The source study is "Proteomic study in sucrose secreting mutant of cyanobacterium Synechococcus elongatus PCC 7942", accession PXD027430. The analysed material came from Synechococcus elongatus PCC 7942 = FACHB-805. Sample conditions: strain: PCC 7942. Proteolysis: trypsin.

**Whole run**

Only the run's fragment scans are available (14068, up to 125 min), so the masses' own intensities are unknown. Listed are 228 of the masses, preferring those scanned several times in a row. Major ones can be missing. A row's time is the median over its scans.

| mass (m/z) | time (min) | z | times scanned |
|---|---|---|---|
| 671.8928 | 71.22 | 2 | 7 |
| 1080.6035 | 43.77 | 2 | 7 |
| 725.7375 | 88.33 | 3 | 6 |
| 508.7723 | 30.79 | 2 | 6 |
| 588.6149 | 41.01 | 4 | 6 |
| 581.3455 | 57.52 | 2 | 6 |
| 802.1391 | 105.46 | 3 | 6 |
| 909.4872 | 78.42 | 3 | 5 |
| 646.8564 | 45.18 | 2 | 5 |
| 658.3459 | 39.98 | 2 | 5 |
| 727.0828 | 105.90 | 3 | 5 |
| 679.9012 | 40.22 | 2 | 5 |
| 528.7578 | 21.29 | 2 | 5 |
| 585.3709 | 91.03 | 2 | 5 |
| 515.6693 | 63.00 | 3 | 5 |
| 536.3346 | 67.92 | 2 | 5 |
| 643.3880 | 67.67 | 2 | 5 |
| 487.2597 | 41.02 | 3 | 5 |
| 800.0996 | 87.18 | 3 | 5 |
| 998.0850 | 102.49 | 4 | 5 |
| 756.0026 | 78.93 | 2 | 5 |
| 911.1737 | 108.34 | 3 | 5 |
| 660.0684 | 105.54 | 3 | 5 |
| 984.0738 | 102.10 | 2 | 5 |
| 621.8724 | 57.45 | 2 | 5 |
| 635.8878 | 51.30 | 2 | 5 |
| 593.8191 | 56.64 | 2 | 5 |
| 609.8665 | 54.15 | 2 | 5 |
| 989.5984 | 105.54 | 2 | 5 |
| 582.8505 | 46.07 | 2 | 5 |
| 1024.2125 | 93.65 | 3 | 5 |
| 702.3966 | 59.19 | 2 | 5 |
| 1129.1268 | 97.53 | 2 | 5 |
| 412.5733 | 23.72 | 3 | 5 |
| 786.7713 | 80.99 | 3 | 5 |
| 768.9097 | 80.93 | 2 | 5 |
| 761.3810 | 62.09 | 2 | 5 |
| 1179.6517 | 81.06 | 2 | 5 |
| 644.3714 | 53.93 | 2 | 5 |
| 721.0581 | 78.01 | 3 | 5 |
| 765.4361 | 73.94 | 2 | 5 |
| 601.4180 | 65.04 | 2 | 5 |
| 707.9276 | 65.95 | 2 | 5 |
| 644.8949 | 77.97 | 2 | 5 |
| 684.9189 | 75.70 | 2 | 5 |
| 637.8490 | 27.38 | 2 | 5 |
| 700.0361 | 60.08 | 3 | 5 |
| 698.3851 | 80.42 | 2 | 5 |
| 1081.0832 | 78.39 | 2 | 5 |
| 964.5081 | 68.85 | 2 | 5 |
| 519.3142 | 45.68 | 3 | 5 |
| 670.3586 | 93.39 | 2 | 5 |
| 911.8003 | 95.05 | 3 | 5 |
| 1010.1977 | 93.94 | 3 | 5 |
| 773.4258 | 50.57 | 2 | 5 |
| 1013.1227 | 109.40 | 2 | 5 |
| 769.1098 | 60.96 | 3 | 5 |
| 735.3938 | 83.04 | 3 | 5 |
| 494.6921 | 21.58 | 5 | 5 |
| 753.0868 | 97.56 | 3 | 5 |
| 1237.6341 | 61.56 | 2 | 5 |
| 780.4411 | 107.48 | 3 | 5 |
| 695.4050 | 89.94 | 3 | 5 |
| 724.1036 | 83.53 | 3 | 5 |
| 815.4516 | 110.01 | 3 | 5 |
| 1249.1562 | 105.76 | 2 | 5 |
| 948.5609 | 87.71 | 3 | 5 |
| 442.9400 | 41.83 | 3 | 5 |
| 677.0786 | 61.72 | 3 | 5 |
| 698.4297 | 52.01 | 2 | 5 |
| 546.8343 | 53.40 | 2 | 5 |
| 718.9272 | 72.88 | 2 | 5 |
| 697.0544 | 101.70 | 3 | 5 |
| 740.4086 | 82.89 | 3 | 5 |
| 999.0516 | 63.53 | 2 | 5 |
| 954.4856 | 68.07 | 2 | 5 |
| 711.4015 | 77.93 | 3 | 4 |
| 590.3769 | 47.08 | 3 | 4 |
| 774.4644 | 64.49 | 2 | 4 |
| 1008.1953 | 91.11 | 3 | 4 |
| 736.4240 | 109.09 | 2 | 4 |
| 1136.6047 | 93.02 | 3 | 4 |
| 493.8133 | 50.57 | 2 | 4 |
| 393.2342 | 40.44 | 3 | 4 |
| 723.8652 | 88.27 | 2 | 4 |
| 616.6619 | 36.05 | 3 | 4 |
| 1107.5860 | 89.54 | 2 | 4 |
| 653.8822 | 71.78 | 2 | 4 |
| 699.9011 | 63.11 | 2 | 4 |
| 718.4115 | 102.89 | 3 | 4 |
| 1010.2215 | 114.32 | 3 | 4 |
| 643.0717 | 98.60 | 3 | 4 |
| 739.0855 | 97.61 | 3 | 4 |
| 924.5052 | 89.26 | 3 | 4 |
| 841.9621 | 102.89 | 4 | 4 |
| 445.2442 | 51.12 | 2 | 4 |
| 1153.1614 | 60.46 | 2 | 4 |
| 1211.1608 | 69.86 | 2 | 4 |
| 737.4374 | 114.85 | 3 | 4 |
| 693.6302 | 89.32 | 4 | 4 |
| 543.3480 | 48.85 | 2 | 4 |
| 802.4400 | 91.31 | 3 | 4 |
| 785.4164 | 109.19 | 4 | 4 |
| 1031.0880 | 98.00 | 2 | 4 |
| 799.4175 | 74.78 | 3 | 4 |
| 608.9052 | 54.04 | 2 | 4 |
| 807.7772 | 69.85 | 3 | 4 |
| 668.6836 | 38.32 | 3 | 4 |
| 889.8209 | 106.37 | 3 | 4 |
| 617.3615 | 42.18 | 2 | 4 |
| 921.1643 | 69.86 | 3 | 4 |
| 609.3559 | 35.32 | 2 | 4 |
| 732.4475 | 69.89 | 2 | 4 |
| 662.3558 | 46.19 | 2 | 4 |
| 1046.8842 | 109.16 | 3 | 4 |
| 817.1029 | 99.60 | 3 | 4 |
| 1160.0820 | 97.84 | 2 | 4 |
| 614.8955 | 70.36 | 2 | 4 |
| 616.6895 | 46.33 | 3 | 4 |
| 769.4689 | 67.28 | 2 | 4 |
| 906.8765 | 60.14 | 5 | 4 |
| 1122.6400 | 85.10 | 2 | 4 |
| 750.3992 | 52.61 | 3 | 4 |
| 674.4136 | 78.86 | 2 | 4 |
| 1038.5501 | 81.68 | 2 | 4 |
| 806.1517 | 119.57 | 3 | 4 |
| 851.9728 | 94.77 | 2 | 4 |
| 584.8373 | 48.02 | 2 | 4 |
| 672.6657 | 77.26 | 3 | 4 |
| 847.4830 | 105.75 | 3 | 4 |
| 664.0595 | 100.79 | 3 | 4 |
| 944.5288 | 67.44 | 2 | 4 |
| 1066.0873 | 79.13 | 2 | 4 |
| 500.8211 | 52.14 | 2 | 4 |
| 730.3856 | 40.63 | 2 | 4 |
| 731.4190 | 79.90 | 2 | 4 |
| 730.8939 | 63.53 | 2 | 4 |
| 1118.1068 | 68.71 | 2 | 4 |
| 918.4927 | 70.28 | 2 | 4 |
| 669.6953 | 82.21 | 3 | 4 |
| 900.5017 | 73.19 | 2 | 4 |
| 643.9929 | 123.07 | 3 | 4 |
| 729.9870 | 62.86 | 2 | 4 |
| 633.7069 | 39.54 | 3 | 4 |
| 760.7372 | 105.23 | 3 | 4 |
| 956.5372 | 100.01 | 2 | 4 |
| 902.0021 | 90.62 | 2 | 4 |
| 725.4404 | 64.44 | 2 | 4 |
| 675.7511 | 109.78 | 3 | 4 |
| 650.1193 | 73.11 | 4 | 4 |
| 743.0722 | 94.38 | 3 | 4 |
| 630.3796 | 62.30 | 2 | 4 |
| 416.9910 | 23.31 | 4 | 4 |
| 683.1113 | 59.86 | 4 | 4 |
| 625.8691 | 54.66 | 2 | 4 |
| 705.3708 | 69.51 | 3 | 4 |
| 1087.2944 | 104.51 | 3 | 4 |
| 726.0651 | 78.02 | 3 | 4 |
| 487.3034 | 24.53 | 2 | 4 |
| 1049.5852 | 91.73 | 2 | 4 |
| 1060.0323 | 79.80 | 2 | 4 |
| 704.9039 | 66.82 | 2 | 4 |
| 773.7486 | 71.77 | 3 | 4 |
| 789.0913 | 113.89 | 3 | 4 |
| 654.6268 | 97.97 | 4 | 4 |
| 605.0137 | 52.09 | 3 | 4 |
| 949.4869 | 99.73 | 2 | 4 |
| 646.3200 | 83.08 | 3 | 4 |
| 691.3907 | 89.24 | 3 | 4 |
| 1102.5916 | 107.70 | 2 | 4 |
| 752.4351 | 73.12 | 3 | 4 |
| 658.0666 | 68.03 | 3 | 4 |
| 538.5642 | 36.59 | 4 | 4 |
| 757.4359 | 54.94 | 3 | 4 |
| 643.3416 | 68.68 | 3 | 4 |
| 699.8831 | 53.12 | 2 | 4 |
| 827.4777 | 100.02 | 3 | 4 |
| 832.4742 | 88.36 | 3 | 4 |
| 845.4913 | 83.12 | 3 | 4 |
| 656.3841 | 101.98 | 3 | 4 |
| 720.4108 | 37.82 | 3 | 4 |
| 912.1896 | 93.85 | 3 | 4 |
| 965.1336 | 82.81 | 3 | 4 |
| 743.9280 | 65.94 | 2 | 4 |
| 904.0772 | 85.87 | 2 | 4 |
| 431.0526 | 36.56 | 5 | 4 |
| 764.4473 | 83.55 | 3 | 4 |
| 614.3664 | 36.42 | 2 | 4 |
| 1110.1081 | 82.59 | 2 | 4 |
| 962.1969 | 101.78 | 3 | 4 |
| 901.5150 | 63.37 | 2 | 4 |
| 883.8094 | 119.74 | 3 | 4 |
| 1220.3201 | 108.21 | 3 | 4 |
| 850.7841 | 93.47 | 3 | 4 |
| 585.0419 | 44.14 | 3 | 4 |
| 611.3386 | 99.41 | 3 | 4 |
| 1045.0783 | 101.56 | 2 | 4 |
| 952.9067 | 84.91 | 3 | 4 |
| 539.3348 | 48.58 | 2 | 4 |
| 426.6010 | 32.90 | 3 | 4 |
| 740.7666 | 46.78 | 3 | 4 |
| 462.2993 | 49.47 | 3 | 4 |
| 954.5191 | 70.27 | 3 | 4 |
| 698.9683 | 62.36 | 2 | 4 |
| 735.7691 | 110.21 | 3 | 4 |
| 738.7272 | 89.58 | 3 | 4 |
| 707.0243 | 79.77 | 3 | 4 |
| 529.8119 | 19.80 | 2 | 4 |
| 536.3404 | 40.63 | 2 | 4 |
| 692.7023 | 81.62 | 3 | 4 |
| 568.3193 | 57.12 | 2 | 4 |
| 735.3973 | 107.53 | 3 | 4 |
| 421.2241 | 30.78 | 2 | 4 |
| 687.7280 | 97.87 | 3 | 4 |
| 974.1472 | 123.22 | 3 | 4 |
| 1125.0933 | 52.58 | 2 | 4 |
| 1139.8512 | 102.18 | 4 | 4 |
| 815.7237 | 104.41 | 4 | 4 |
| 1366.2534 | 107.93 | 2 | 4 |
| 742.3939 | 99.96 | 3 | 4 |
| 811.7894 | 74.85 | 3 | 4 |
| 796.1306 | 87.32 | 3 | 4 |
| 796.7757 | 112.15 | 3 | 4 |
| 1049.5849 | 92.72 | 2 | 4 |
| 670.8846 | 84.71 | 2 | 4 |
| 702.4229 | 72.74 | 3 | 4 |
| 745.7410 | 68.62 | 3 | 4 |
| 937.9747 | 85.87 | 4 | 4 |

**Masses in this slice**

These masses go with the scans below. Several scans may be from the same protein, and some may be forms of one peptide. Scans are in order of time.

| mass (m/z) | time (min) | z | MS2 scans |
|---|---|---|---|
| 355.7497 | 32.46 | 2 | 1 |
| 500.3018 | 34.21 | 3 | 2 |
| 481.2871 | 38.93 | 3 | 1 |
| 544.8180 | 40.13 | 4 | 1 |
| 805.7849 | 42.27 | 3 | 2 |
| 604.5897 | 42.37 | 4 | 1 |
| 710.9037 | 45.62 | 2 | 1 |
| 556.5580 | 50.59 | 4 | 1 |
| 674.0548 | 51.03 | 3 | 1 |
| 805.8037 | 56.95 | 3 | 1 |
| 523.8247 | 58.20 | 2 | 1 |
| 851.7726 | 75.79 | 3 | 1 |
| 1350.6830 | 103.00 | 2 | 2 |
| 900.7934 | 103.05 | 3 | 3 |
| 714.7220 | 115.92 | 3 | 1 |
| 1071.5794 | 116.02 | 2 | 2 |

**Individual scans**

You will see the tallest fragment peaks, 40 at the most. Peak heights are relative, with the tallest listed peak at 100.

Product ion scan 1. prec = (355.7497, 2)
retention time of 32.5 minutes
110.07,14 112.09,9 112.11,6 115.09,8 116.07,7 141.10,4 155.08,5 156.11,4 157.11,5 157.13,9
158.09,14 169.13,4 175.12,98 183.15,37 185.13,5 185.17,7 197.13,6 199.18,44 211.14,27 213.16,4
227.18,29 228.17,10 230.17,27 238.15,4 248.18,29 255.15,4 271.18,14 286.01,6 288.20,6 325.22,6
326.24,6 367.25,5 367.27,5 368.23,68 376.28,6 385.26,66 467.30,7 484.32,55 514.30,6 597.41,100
Assigned peaks: no ion series assigned
Top candidate: unassigned

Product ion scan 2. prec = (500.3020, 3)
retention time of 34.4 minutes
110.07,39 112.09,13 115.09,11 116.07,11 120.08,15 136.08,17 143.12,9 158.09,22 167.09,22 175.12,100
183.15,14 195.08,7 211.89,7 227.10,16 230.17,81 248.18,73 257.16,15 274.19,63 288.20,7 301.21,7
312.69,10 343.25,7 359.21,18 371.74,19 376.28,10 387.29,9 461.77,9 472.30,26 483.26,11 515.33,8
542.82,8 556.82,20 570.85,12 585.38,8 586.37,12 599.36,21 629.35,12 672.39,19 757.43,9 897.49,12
Assigned peaks: no ion series assigned
Top candidate: no confident match

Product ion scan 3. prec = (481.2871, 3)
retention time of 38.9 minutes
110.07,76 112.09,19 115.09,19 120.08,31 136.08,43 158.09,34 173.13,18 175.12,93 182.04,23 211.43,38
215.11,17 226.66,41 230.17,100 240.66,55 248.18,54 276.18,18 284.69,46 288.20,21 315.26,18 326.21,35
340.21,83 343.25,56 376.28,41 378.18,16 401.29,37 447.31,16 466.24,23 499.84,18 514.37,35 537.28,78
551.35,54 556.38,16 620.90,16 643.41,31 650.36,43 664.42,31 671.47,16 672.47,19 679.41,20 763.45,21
Assigned peaks: {"H immonium": 110.07, "R-17 immonium": 112.09, "Y immonium": 136.08, "y1-17": 158.09, "y1": 175.12, "y2-17": 215.11, "intact tag": 230.17, "b2^2": 240.66, "b3^2": 276.18, "a1": 315.26, "b4^2": 340.21, "b1": 343.25, "y3-17": 378.18, "y4": 466.24, "y5": 537.28, "b3": 551.35, "y6": 650.36, "b4": 679.41, "y7": 763.45}
Top candidate: (tmt)-LHAQLIAAYGR, 99%

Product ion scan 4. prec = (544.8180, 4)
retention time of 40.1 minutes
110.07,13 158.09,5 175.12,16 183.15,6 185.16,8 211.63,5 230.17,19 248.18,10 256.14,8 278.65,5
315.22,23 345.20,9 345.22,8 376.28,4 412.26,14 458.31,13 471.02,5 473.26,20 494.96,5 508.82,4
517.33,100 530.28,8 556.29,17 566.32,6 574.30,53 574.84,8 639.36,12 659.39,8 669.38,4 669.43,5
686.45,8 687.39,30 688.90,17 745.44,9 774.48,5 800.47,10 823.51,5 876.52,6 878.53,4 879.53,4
Assigned peaks: {"H immonium": 110.07, "y1-17": 158.09, "y1": 175.12, "intact tag": 230.17, "y3^2": 315.22, "b1": 345.20, "y7^3": 345.22, "y5^2": 412.26, "b2": 473.26, "y7-17^2": 508.82, "y7^2": 517.33, "b3-18": 556.29, "y8-17^2": 566.32, "b3": 574.30, "y8^2": 574.84, "y9^2": 639.36, "a4": 659.39, "b4-18": 669.38, "y4-17": 669.43, "y4": 686.45, "b4": 687.39, "y10^2": 688.90, "y11^2": 745.44, "b5": 800.47, "y5": 823.51}
Top candidate: (tmt)-DQTIIVEDPIHGPK(tmt)R, 99%

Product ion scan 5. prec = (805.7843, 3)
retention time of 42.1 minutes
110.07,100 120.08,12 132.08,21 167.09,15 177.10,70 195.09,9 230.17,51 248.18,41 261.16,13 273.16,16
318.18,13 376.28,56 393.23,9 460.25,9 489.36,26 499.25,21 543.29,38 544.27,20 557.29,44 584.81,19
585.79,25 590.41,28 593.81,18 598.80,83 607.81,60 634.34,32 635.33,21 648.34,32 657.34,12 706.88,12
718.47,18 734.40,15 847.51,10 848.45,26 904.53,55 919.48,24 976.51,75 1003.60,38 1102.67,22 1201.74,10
Assigned peaks: {"H immonium": 110.07, "internal GH-28": 167.09, "internal GH": 195.09, "intact tag": 230.17, "y1": 376.28, "b1": 393.23, "y2": 489.36, "b9^2": 557.29, "y3": 590.41, "b10-18^2": 598.80, "b10^2": 607.81, "b4": 635.33, "b11-18^2": 648.34, "b11^2": 657.34, "b12^2": 706.88, "y4": 718.47, "b5": 734.40, "y5": 847.51, "b6": 848.45, "y6": 904.53, "b7": 919.48, "b8": 976.51, "y7": 1003.60, "y8": 1102.67, "y9": 1201.74}
Top candidate: (tmt)-YQGGVNAGHTVVVGEQTLK(tmt), 99%

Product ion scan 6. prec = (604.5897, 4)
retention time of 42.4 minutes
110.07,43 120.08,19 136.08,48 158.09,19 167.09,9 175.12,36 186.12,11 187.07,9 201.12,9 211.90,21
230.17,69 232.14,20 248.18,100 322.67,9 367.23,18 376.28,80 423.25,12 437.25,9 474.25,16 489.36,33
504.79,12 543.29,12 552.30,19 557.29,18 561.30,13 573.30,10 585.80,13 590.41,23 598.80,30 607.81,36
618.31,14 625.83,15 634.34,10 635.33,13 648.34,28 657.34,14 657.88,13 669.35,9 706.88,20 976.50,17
The same neutral mass as scan 5, at another charge and at about the same time. The peaks in common include that scan's b8, b9^2, b10^2, b11^2, b12^2, y1, y2 and y3.
Assigned peaks: {"H immonium": 110.07, "Y immonium": 136.08, "internal GE": 187.07, "internal TV": 201.12, "intact tag": 230.17, "y1": 376.28, "internal HTVV": 437.25, "y2": 489.36, "b9^2": 557.29, "y3": 590.41, "b10-18^2": 598.80, "b10^2": 607.81, "b4-17": 618.31, "b4": 635.33, "b11-18^2": 648.34, "b11^2": 657.34, "b12^2": 706.88, "b8": 976.50}
Top candidate: (tmt)-YQGGVNAGHTVVVGEQTLK(tmt), 99%

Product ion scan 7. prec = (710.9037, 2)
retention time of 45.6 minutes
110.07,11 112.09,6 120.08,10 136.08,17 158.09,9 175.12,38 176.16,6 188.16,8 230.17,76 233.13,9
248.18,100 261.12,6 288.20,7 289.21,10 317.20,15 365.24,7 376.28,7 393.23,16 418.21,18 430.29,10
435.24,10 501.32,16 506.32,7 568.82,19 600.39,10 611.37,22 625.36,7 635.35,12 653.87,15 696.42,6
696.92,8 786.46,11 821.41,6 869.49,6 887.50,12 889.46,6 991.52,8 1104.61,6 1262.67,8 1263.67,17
Assigned peaks: {"R-17 immonium": 112.09, "Y immonium": 136.08, "y1-17": 158.09, "y1": 175.12, "intact tag": 230.17, "a1": 289.21, "b1": 317.20, "y3-17": 418.21, "b2": 430.29, "y3": 435.24, "b3": 501.32, "b4": 600.39, "y5": 635.35, "b6": 786.46, "y7": 821.41, "b7-18": 869.49, "b7": 887.50, "y9": 991.52, "y10": 1104.61}
Top candidate: (tmt)-SLAVGETVPYR, 99%

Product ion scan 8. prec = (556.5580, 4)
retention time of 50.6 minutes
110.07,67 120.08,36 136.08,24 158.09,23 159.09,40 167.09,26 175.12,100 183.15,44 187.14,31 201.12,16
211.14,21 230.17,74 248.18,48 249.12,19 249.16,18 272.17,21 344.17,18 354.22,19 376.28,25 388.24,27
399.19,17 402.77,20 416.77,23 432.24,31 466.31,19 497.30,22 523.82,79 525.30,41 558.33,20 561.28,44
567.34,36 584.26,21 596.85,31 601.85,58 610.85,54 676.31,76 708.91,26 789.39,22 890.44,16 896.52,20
Assigned peaks: {"H immonium": 110.07, "y1-17": 158.09, "W immonium": 159.09, "y1": 175.12, "internal SL": 201.12, "intact tag": 230.17, "y2-17": 344.17, "b5^2": 416.77, "y3": 432.24, "b6^2": 466.31, "b7^2": 523.82, "b8-18^2": 558.33, "y4": 561.28, "b8^2": 567.34, "b9-18^2": 601.85, "b9^2": 610.85, "y5": 676.31, "b11-18^2": 708.91, "y6": 789.39, "y7": 890.44}
Top candidate: (tmt)-LRPHVVDSSLTIDEAWR, 99%

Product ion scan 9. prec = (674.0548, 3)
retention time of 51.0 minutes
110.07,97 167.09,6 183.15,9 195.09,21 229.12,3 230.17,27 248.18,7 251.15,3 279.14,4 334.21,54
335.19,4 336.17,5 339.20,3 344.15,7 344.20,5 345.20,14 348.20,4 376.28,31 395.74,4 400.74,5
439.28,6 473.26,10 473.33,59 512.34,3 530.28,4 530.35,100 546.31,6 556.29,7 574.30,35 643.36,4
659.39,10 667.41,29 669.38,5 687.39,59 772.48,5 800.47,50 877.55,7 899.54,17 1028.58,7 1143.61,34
Against scan 4, this peptide measures about 156.10 Da lighter. Shared peaks include that scan's b1, b2, b3, b4 and b5. Moved by the same mass, divided by the ion's charge: that scan's y4 to 530.35 (y3 here), y5 to 667.41 (y4 here), y5^2 to 334.21 (y4^2 here), y7^2 to 439.28 (y6^2 here).
Assigned peaks: {"H immonium": 110.07, "internal HG-28": 167.09, "internal HG": 195.09, "internal VE": 229.12, "intact tag": 230.17, "internal IH": 251.15, "y4^2": 334.21, "internal VED": 344.15, "b1": 345.20, "internal PIH": 348.20, "y1": 376.28, "y6^2": 439.28, "b2": 473.26, "y2": 473.33, "y3-18": 512.34, "y3": 530.35, "a3": 546.31, "b3-18": 556.29, "b3": 574.30, "a4": 659.39, "y4": 667.41, "b4-18": 669.38, "b4": 687.39, "a5": 772.48, "b5": 800.47, "y6": 877.55, "b6": 899.54, "b7": 1028.58, "b8": 1143.61}
Top candidate: (tmt)-DQTIIVEDPIHGPK(tmt), 99%

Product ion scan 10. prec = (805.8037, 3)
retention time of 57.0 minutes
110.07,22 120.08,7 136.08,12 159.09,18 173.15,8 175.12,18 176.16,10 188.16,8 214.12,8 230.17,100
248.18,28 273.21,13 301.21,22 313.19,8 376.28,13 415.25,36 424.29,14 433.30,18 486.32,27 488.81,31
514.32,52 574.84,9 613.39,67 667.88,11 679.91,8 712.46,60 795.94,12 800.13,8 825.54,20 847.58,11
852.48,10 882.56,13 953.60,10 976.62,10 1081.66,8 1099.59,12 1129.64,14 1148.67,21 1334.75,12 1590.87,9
Assigned peaks: {"W immonium": 159.09, "internal NV": 214.12, "intact tag": 230.17, "a1": 273.21, "b1": 301.21, "internal NVV": 313.19, "y1": 376.28, "b2": 415.25, "y4^2": 424.29, "y2": 433.30, "a3": 486.32, "y5^2": 488.81, "b3": 514.32, "y7^2": 574.84, "b4": 613.39, "y8^2": 667.88, "b5": 712.46, "y11^2": 795.94, "precursor-17^3": 800.13, "b6": 825.54, "y4": 847.58, "y12^2": 852.48, "b7": 882.56, "b8": 953.60, "y5": 976.62, "b9": 1081.66, "y7": 1148.67, "y8": 1334.75, "y11": 1590.87}
Top candidate: (tmt)-ANVVVIGAQWGDEGK(tmt)GK(tmt), 99%

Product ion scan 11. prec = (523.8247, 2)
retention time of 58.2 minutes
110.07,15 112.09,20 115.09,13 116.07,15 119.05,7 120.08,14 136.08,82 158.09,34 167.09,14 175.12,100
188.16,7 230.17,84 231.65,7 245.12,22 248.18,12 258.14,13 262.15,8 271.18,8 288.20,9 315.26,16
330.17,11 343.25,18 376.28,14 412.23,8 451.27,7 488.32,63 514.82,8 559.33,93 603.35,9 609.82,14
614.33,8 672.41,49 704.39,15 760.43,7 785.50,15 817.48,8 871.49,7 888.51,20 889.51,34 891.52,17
Assigned peaks: {"R-17 immonium": 112.09, "y1-17": 158.09, "y1": 175.12, "intact tag": 230.17, "y2-17": 245.12, "y2": 262.15, "a1": 315.26, "internal TDL": 330.17, "b1": 343.25, "y4": 488.32, "precursor-18^2": 514.82, "b3": 559.33, "y5": 603.35, "b4": 672.41, "y6": 704.39, "b5": 785.50}
Top candidate: (tmt)-ITDLLSR, 60%; (tmt)-LTDLLSR, 40%
Mass alone cannot separate the I and L versions.

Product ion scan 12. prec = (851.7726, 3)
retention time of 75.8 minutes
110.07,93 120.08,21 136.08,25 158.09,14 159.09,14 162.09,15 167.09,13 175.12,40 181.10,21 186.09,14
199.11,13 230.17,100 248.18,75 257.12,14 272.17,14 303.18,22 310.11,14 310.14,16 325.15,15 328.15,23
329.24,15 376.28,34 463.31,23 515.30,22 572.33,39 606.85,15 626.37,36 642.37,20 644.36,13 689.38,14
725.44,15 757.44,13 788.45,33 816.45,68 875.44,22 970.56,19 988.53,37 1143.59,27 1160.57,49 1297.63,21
Assigned peaks: {"H immonium": 110.07, "F immonium": 120.08, "y1-17": 158.09, "y1": 175.12, "internal PT-18": 181.10, "internal PT": 199.11, "intact tag": 230.17, "y2": 303.18, "internal HGD": 310.11, "internal PTE-18": 310.14, "internal PTE": 328.15, "b1": 329.24, "b3": 515.30, "b4": 572.33, "y5": 689.38, "a6": 788.45, "b6": 816.45, "y7": 875.44, "y8": 988.53, "b9": 1143.59, "y10": 1160.57, "y11": 1297.63}
Top candidate: (tmt)-VGEGPFPTELHGDIGELLC(cam)QR, 99%

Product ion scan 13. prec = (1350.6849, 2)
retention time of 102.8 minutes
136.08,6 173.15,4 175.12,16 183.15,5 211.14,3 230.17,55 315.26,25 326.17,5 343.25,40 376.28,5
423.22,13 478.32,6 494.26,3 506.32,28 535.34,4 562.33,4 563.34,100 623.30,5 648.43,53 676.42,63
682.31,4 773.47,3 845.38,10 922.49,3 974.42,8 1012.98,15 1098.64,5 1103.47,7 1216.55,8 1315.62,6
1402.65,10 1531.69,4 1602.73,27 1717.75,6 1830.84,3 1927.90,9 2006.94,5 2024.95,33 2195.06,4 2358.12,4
Assigned peaks: {"Y immonium": 136.08, "y1": 175.12, "internal LP-28": 183.15, "internal LP": 211.14, "intact tag": 230.17, "a1": 315.26, "internal PLD": 326.17, "b1": 343.25, "internal PPLD": 423.22, "a2": 478.32, "internal PPLDA": 494.26, "b2": 506.32, "a3": 535.34, "b3": 563.34, "internal PPLDAE": 623.30, "a4": 648.43, "b4": 676.42, "y6": 682.31, "b5": 773.47, "y7": 845.38, "y8": 974.42, "y18^2": 1012.98, "b8": 1098.64, "y9": 1103.47, "y10": 1216.55, "y11": 1315.62, "y12": 1402.65, "y13": 1531.69, "y14": 1602.73, "y15": 1717.75, "y16": 1830.84, "y17": 1927.90, "y18-18": 2006.94, "y18": 2024.95, "y20": 2195.06, "y21": 2358.12}
Top candidate: (tmt)-LYGLPPLDAESVIEEYSGYAER, 99%

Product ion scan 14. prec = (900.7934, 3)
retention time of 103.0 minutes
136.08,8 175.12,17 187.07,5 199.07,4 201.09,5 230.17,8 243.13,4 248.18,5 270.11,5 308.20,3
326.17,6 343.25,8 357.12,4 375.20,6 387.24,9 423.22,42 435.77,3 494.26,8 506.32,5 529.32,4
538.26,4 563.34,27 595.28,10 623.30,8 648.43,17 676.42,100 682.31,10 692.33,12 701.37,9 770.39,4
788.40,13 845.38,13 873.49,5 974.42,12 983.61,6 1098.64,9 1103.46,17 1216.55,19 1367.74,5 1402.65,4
Same neutral mass as scan 13, in a different charge state and at about the same time. Shared peaks include scan 13's b8, y1, y6, y7, y8, y9, y10 and y12.
Assigned peaks: {"Y immonium": 136.08, "y1": 175.12, "internal DA": 187.07, "internal AE": 201.09, "intact tag": 230.17, "internal IE": 243.13, "internal LPP": 308.20, "internal PLD": 326.17, "b1": 343.25, "y3": 375.20, "internal PPLD": 423.22, "internal PPLDA": 494.26, "b2": 506.32, "y4": 538.26, "b3": 563.34, "y5": 595.28, "internal PPLDAE": 623.30, "a4": 648.43, "b4": 676.42, "y6": 682.31, "y7": 845.38, "y8": 974.42, "b7": 983.61, "b8": 1098.64, "y9": 1103.46, "y10": 1216.55, "b11-18": 1367.74, "y12": 1402.65}
Top candidate: (tmt)-LYGLPPLDAESVIEEYSGYAER, 99%

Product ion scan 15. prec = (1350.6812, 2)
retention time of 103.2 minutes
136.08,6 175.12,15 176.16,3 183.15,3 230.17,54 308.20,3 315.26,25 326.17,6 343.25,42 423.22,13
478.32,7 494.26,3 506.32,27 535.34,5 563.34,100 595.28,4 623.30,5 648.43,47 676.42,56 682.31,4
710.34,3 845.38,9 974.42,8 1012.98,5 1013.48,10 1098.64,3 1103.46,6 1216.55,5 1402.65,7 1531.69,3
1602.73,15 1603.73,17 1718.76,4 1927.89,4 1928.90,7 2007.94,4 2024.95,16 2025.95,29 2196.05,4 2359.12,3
Same precursor as scan 13 and at about the same time. Shared peaks include scan 13's y9, y10, y12, y13, y14, y17, y18 and y18^2.
Assigned peaks: {"Y immonium": 136.08, "y1": 175.12, "intact tag": 230.17, "internal LPP": 308.20, "a1": 315.26, "internal PLD": 326.17, "b1": 343.25, "internal PPLD": 423.22, "a2": 478.32, "internal PPLDA": 494.26, "b2": 506.32, "a3": 535.34, "b3": 563.34, "y5": 595.28, "internal PPLDAE": 623.30, "a4": 648.43, "b4": 676.42, "y6": 682.31, "y7": 845.38, "y8": 974.42, "y18^2": 1012.98, "y18^2 M+1": 1013.48, "b8": 1098.64, "y9": 1103.46, "y10": 1216.55, "y12": 1402.65, "y13": 1531.69, "y14": 1602.73, "y14 M+1": 1603.73, "y17": 1927.89, "y17 M+1": 1928.90, "y18-17": 2007.94, "y18": 2024.95, "y18 M+1": 2025.95}
Top candidate: (tmt)-LYGLPPLDAESVIEEYSGYAER, 99%

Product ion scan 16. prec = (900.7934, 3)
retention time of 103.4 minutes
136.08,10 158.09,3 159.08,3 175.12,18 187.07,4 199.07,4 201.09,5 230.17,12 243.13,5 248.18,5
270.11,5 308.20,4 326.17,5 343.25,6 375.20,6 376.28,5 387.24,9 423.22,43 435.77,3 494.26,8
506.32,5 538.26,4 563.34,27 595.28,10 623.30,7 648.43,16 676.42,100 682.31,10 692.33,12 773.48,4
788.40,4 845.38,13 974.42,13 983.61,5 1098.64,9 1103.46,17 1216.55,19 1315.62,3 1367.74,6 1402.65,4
The same precursor as scan 14 and at about the same time. The peaks in common include scan 14's y4, y5, y6, y7, y8, y9, y10 and y12.
Assigned peaks: {"Y immonium": 136.08, "y1-17": 158.09, "internal DA-28": 159.08, "y1": 175.12, "internal DA": 187.07, "internal AE": 201.09, "intact tag": 230.17, "internal IE": 243.13, "internal LPP": 308.20, "internal PLD": 326.17, "b1": 343.25, "y3": 375.20, "internal PPLD": 423.22, "internal PPLDA": 494.26, "b2": 506.32, "y4": 538.26, "b3": 563.34, "y5": 595.28, "internal PPLDAE": 623.30, "a4": 648.43, "b4": 676.42, "y6": 682.31, "b5": 773.48, "y7": 845.38, "y8": 974.42, "b7": 983.61, "b8": 1098.64, "y9": 1103.46, "y10": 1216.55, "y11": 1315.62, "b11-18": 1367.74, "y12": 1402.65}
Top candidate: (tmt)-LYGLPPLDAESVIEEYSGYAER, 99%

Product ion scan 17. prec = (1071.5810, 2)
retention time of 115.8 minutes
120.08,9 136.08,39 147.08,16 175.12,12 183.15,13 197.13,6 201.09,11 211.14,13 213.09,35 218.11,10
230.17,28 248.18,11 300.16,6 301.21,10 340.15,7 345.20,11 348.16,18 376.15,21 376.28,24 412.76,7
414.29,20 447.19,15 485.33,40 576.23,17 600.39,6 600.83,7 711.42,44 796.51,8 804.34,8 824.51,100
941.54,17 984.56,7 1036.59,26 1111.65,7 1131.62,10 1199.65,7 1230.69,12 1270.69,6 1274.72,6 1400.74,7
Assigned peaks: {"Y immonium": 136.08, "y1": 147.08, "internal LP-28": 183.15, "y2-17": 201.09, "internal LP": 211.14, "internal PD": 213.09, "y2": 218.11, "intact tag": 230.17, "internal LDA": 300.16, "b1": 301.21, "internal PDY": 376.15, "b2": 414.29, "internal PDYA": 447.19, "b3": 485.33, "internal PDYAE": 576.23, "b5": 711.42, "a6": 796.51, "b6": 824.51, "b8": 1036.59, "b9": 1199.65, "b10": 1270.69}
Top candidate: (tmt)-AIAPELPDYAELDAILAQ, 99%

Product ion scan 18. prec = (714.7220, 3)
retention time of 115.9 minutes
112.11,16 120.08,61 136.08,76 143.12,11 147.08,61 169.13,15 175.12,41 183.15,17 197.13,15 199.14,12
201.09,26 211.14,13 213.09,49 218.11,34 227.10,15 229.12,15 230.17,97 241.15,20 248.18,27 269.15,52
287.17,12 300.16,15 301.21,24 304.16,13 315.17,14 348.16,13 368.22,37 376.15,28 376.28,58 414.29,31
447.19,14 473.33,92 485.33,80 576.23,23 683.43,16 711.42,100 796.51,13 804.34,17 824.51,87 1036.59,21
Same neutral mass as scan 17, at another charge and at about the same time. Recurring here: scan 17's b1, b2, b3, b5, b6, b8, y1 and y2.
Assigned peaks: {"Y immonium": 136.08, "y1": 147.08, "y2-17": 201.09, "y2": 218.11, "intact tag": 230.17, "internal LDA": 300.16, "b1": 301.21, "internal PDY": 376.15, "b2": 414.29, "internal PDYA": 447.19, "b3": 485.33, "internal PDYAE": 576.23, "a5": 683.43, "b5": 711.42, "a6": 796.51, "b6": 824.51, "b8": 1036.59}
Top candidate: (tmt)-AIAPELPDYAELDAILAQ, 90%

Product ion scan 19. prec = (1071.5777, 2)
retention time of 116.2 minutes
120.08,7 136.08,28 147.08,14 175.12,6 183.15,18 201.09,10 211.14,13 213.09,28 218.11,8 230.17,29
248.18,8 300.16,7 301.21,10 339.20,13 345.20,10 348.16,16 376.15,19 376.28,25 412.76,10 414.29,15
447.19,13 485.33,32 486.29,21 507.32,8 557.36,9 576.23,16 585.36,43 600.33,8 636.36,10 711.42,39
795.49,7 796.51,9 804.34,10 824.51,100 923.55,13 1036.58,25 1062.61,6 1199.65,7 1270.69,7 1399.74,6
The same neutral mass as scan 18, in a different charge state and at about the same time. Recurring here: scan 18's b1, b2, b3, b5, b6, b8, y1 and y2.
Assigned peaks: {"Y immonium": 136.08, "y1": 147.08, "internal LP-28": 183.15, "y2-17": 201.09, "internal LP": 211.14, "internal PD": 213.09, "y2": 218.11, "intact tag": 230.17, "internal LDA": 300.16, "b1": 301.21, "internal PDY": 376.15, "b2": 414.29, "internal PDYA": 447.19, "b3": 485.33, "internal PDYAE": 576.23, "b5": 711.42, "a6": 796.51, "b6": 824.51, "b8": 1036.58, "b9": 1199.65, "b10": 1270.69, "b11": 1399.74}
Top candidate: (tmt)-AIAPELPDYAELDAILAQ, 99%
Apparently also in the isolation window: (tmt)-ANAVPIQIPIGAESDFQGIVDLVEMK(tmt)/3 at m/z 1071.59, with y1 376.28, b3 486.29, y2 507.32, b4 585.36, y3 636.36, b6 795.49, b7 923.55, y7 1062.61

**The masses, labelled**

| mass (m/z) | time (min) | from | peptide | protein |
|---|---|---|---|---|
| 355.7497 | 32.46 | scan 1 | no label | - |
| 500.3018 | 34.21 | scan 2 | no label | - |
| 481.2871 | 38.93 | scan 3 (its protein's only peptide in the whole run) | (tmt)-LHAQLIAAYGR | Uncharacterized protein (Q31KX2) (rests on one peptide) |
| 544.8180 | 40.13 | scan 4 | (tmt)-DQTIIVEDPIHGPK(tmt)R | purA |
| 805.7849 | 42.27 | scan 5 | (tmt)-YQGGVNAGHTVVVGEQTLK(tmt) | purA |
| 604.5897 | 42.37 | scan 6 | (tmt)-YQGGVNAGHTVVVGEQTLK(tmt) | purA |
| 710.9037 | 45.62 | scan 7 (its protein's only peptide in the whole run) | (tmt)-SLAVGETVPYR | Diheme cytochrome c (Q31L00) (rests on one peptide) |
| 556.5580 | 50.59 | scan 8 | (tmt)-LRPHVVDSSLTIDEAWR | purA |
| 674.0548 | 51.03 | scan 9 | (tmt)-DQTIIVEDPIHGPK(tmt) | purA |
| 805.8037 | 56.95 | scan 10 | (tmt)-ANVVVIGAQWGDEGK(tmt)GK(tmt) | purA |
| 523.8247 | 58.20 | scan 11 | (tmt)-ITDLLSR (I or L uncertain) | purA |
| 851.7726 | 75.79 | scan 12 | (tmt)-VGEGPFPTELHGDIGELLC(cam)QR | purA |
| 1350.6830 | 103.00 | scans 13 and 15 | (tmt)-LYGLPPLDAESVIEEYSGYAER | purA |
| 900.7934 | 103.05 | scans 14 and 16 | (tmt)-LYGLPPLDAESVIEEYSGYAER | purA |
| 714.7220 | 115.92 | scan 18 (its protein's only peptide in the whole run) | (tmt)-AIAPELPDYAELDAILAQ | Cytosine deaminase (Q31QR9) (rests on one peptide) |
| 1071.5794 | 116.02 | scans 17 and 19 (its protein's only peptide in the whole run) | (tmt)-AIAPELPDYAELDAILAQ | Cytosine deaminase (Q31QR9) (rests on one peptide) |

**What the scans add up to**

- Scans 4, 5, 6, 8, 9, 10, 11, 12, 13, 14, 15 and 16: 8 peptides of Adenylosuccinate synthetase (purA, Q31KI0). These scans cover residues 2-25, 33-51, 174-212, 272-292 and 418-432 of its 444 residues.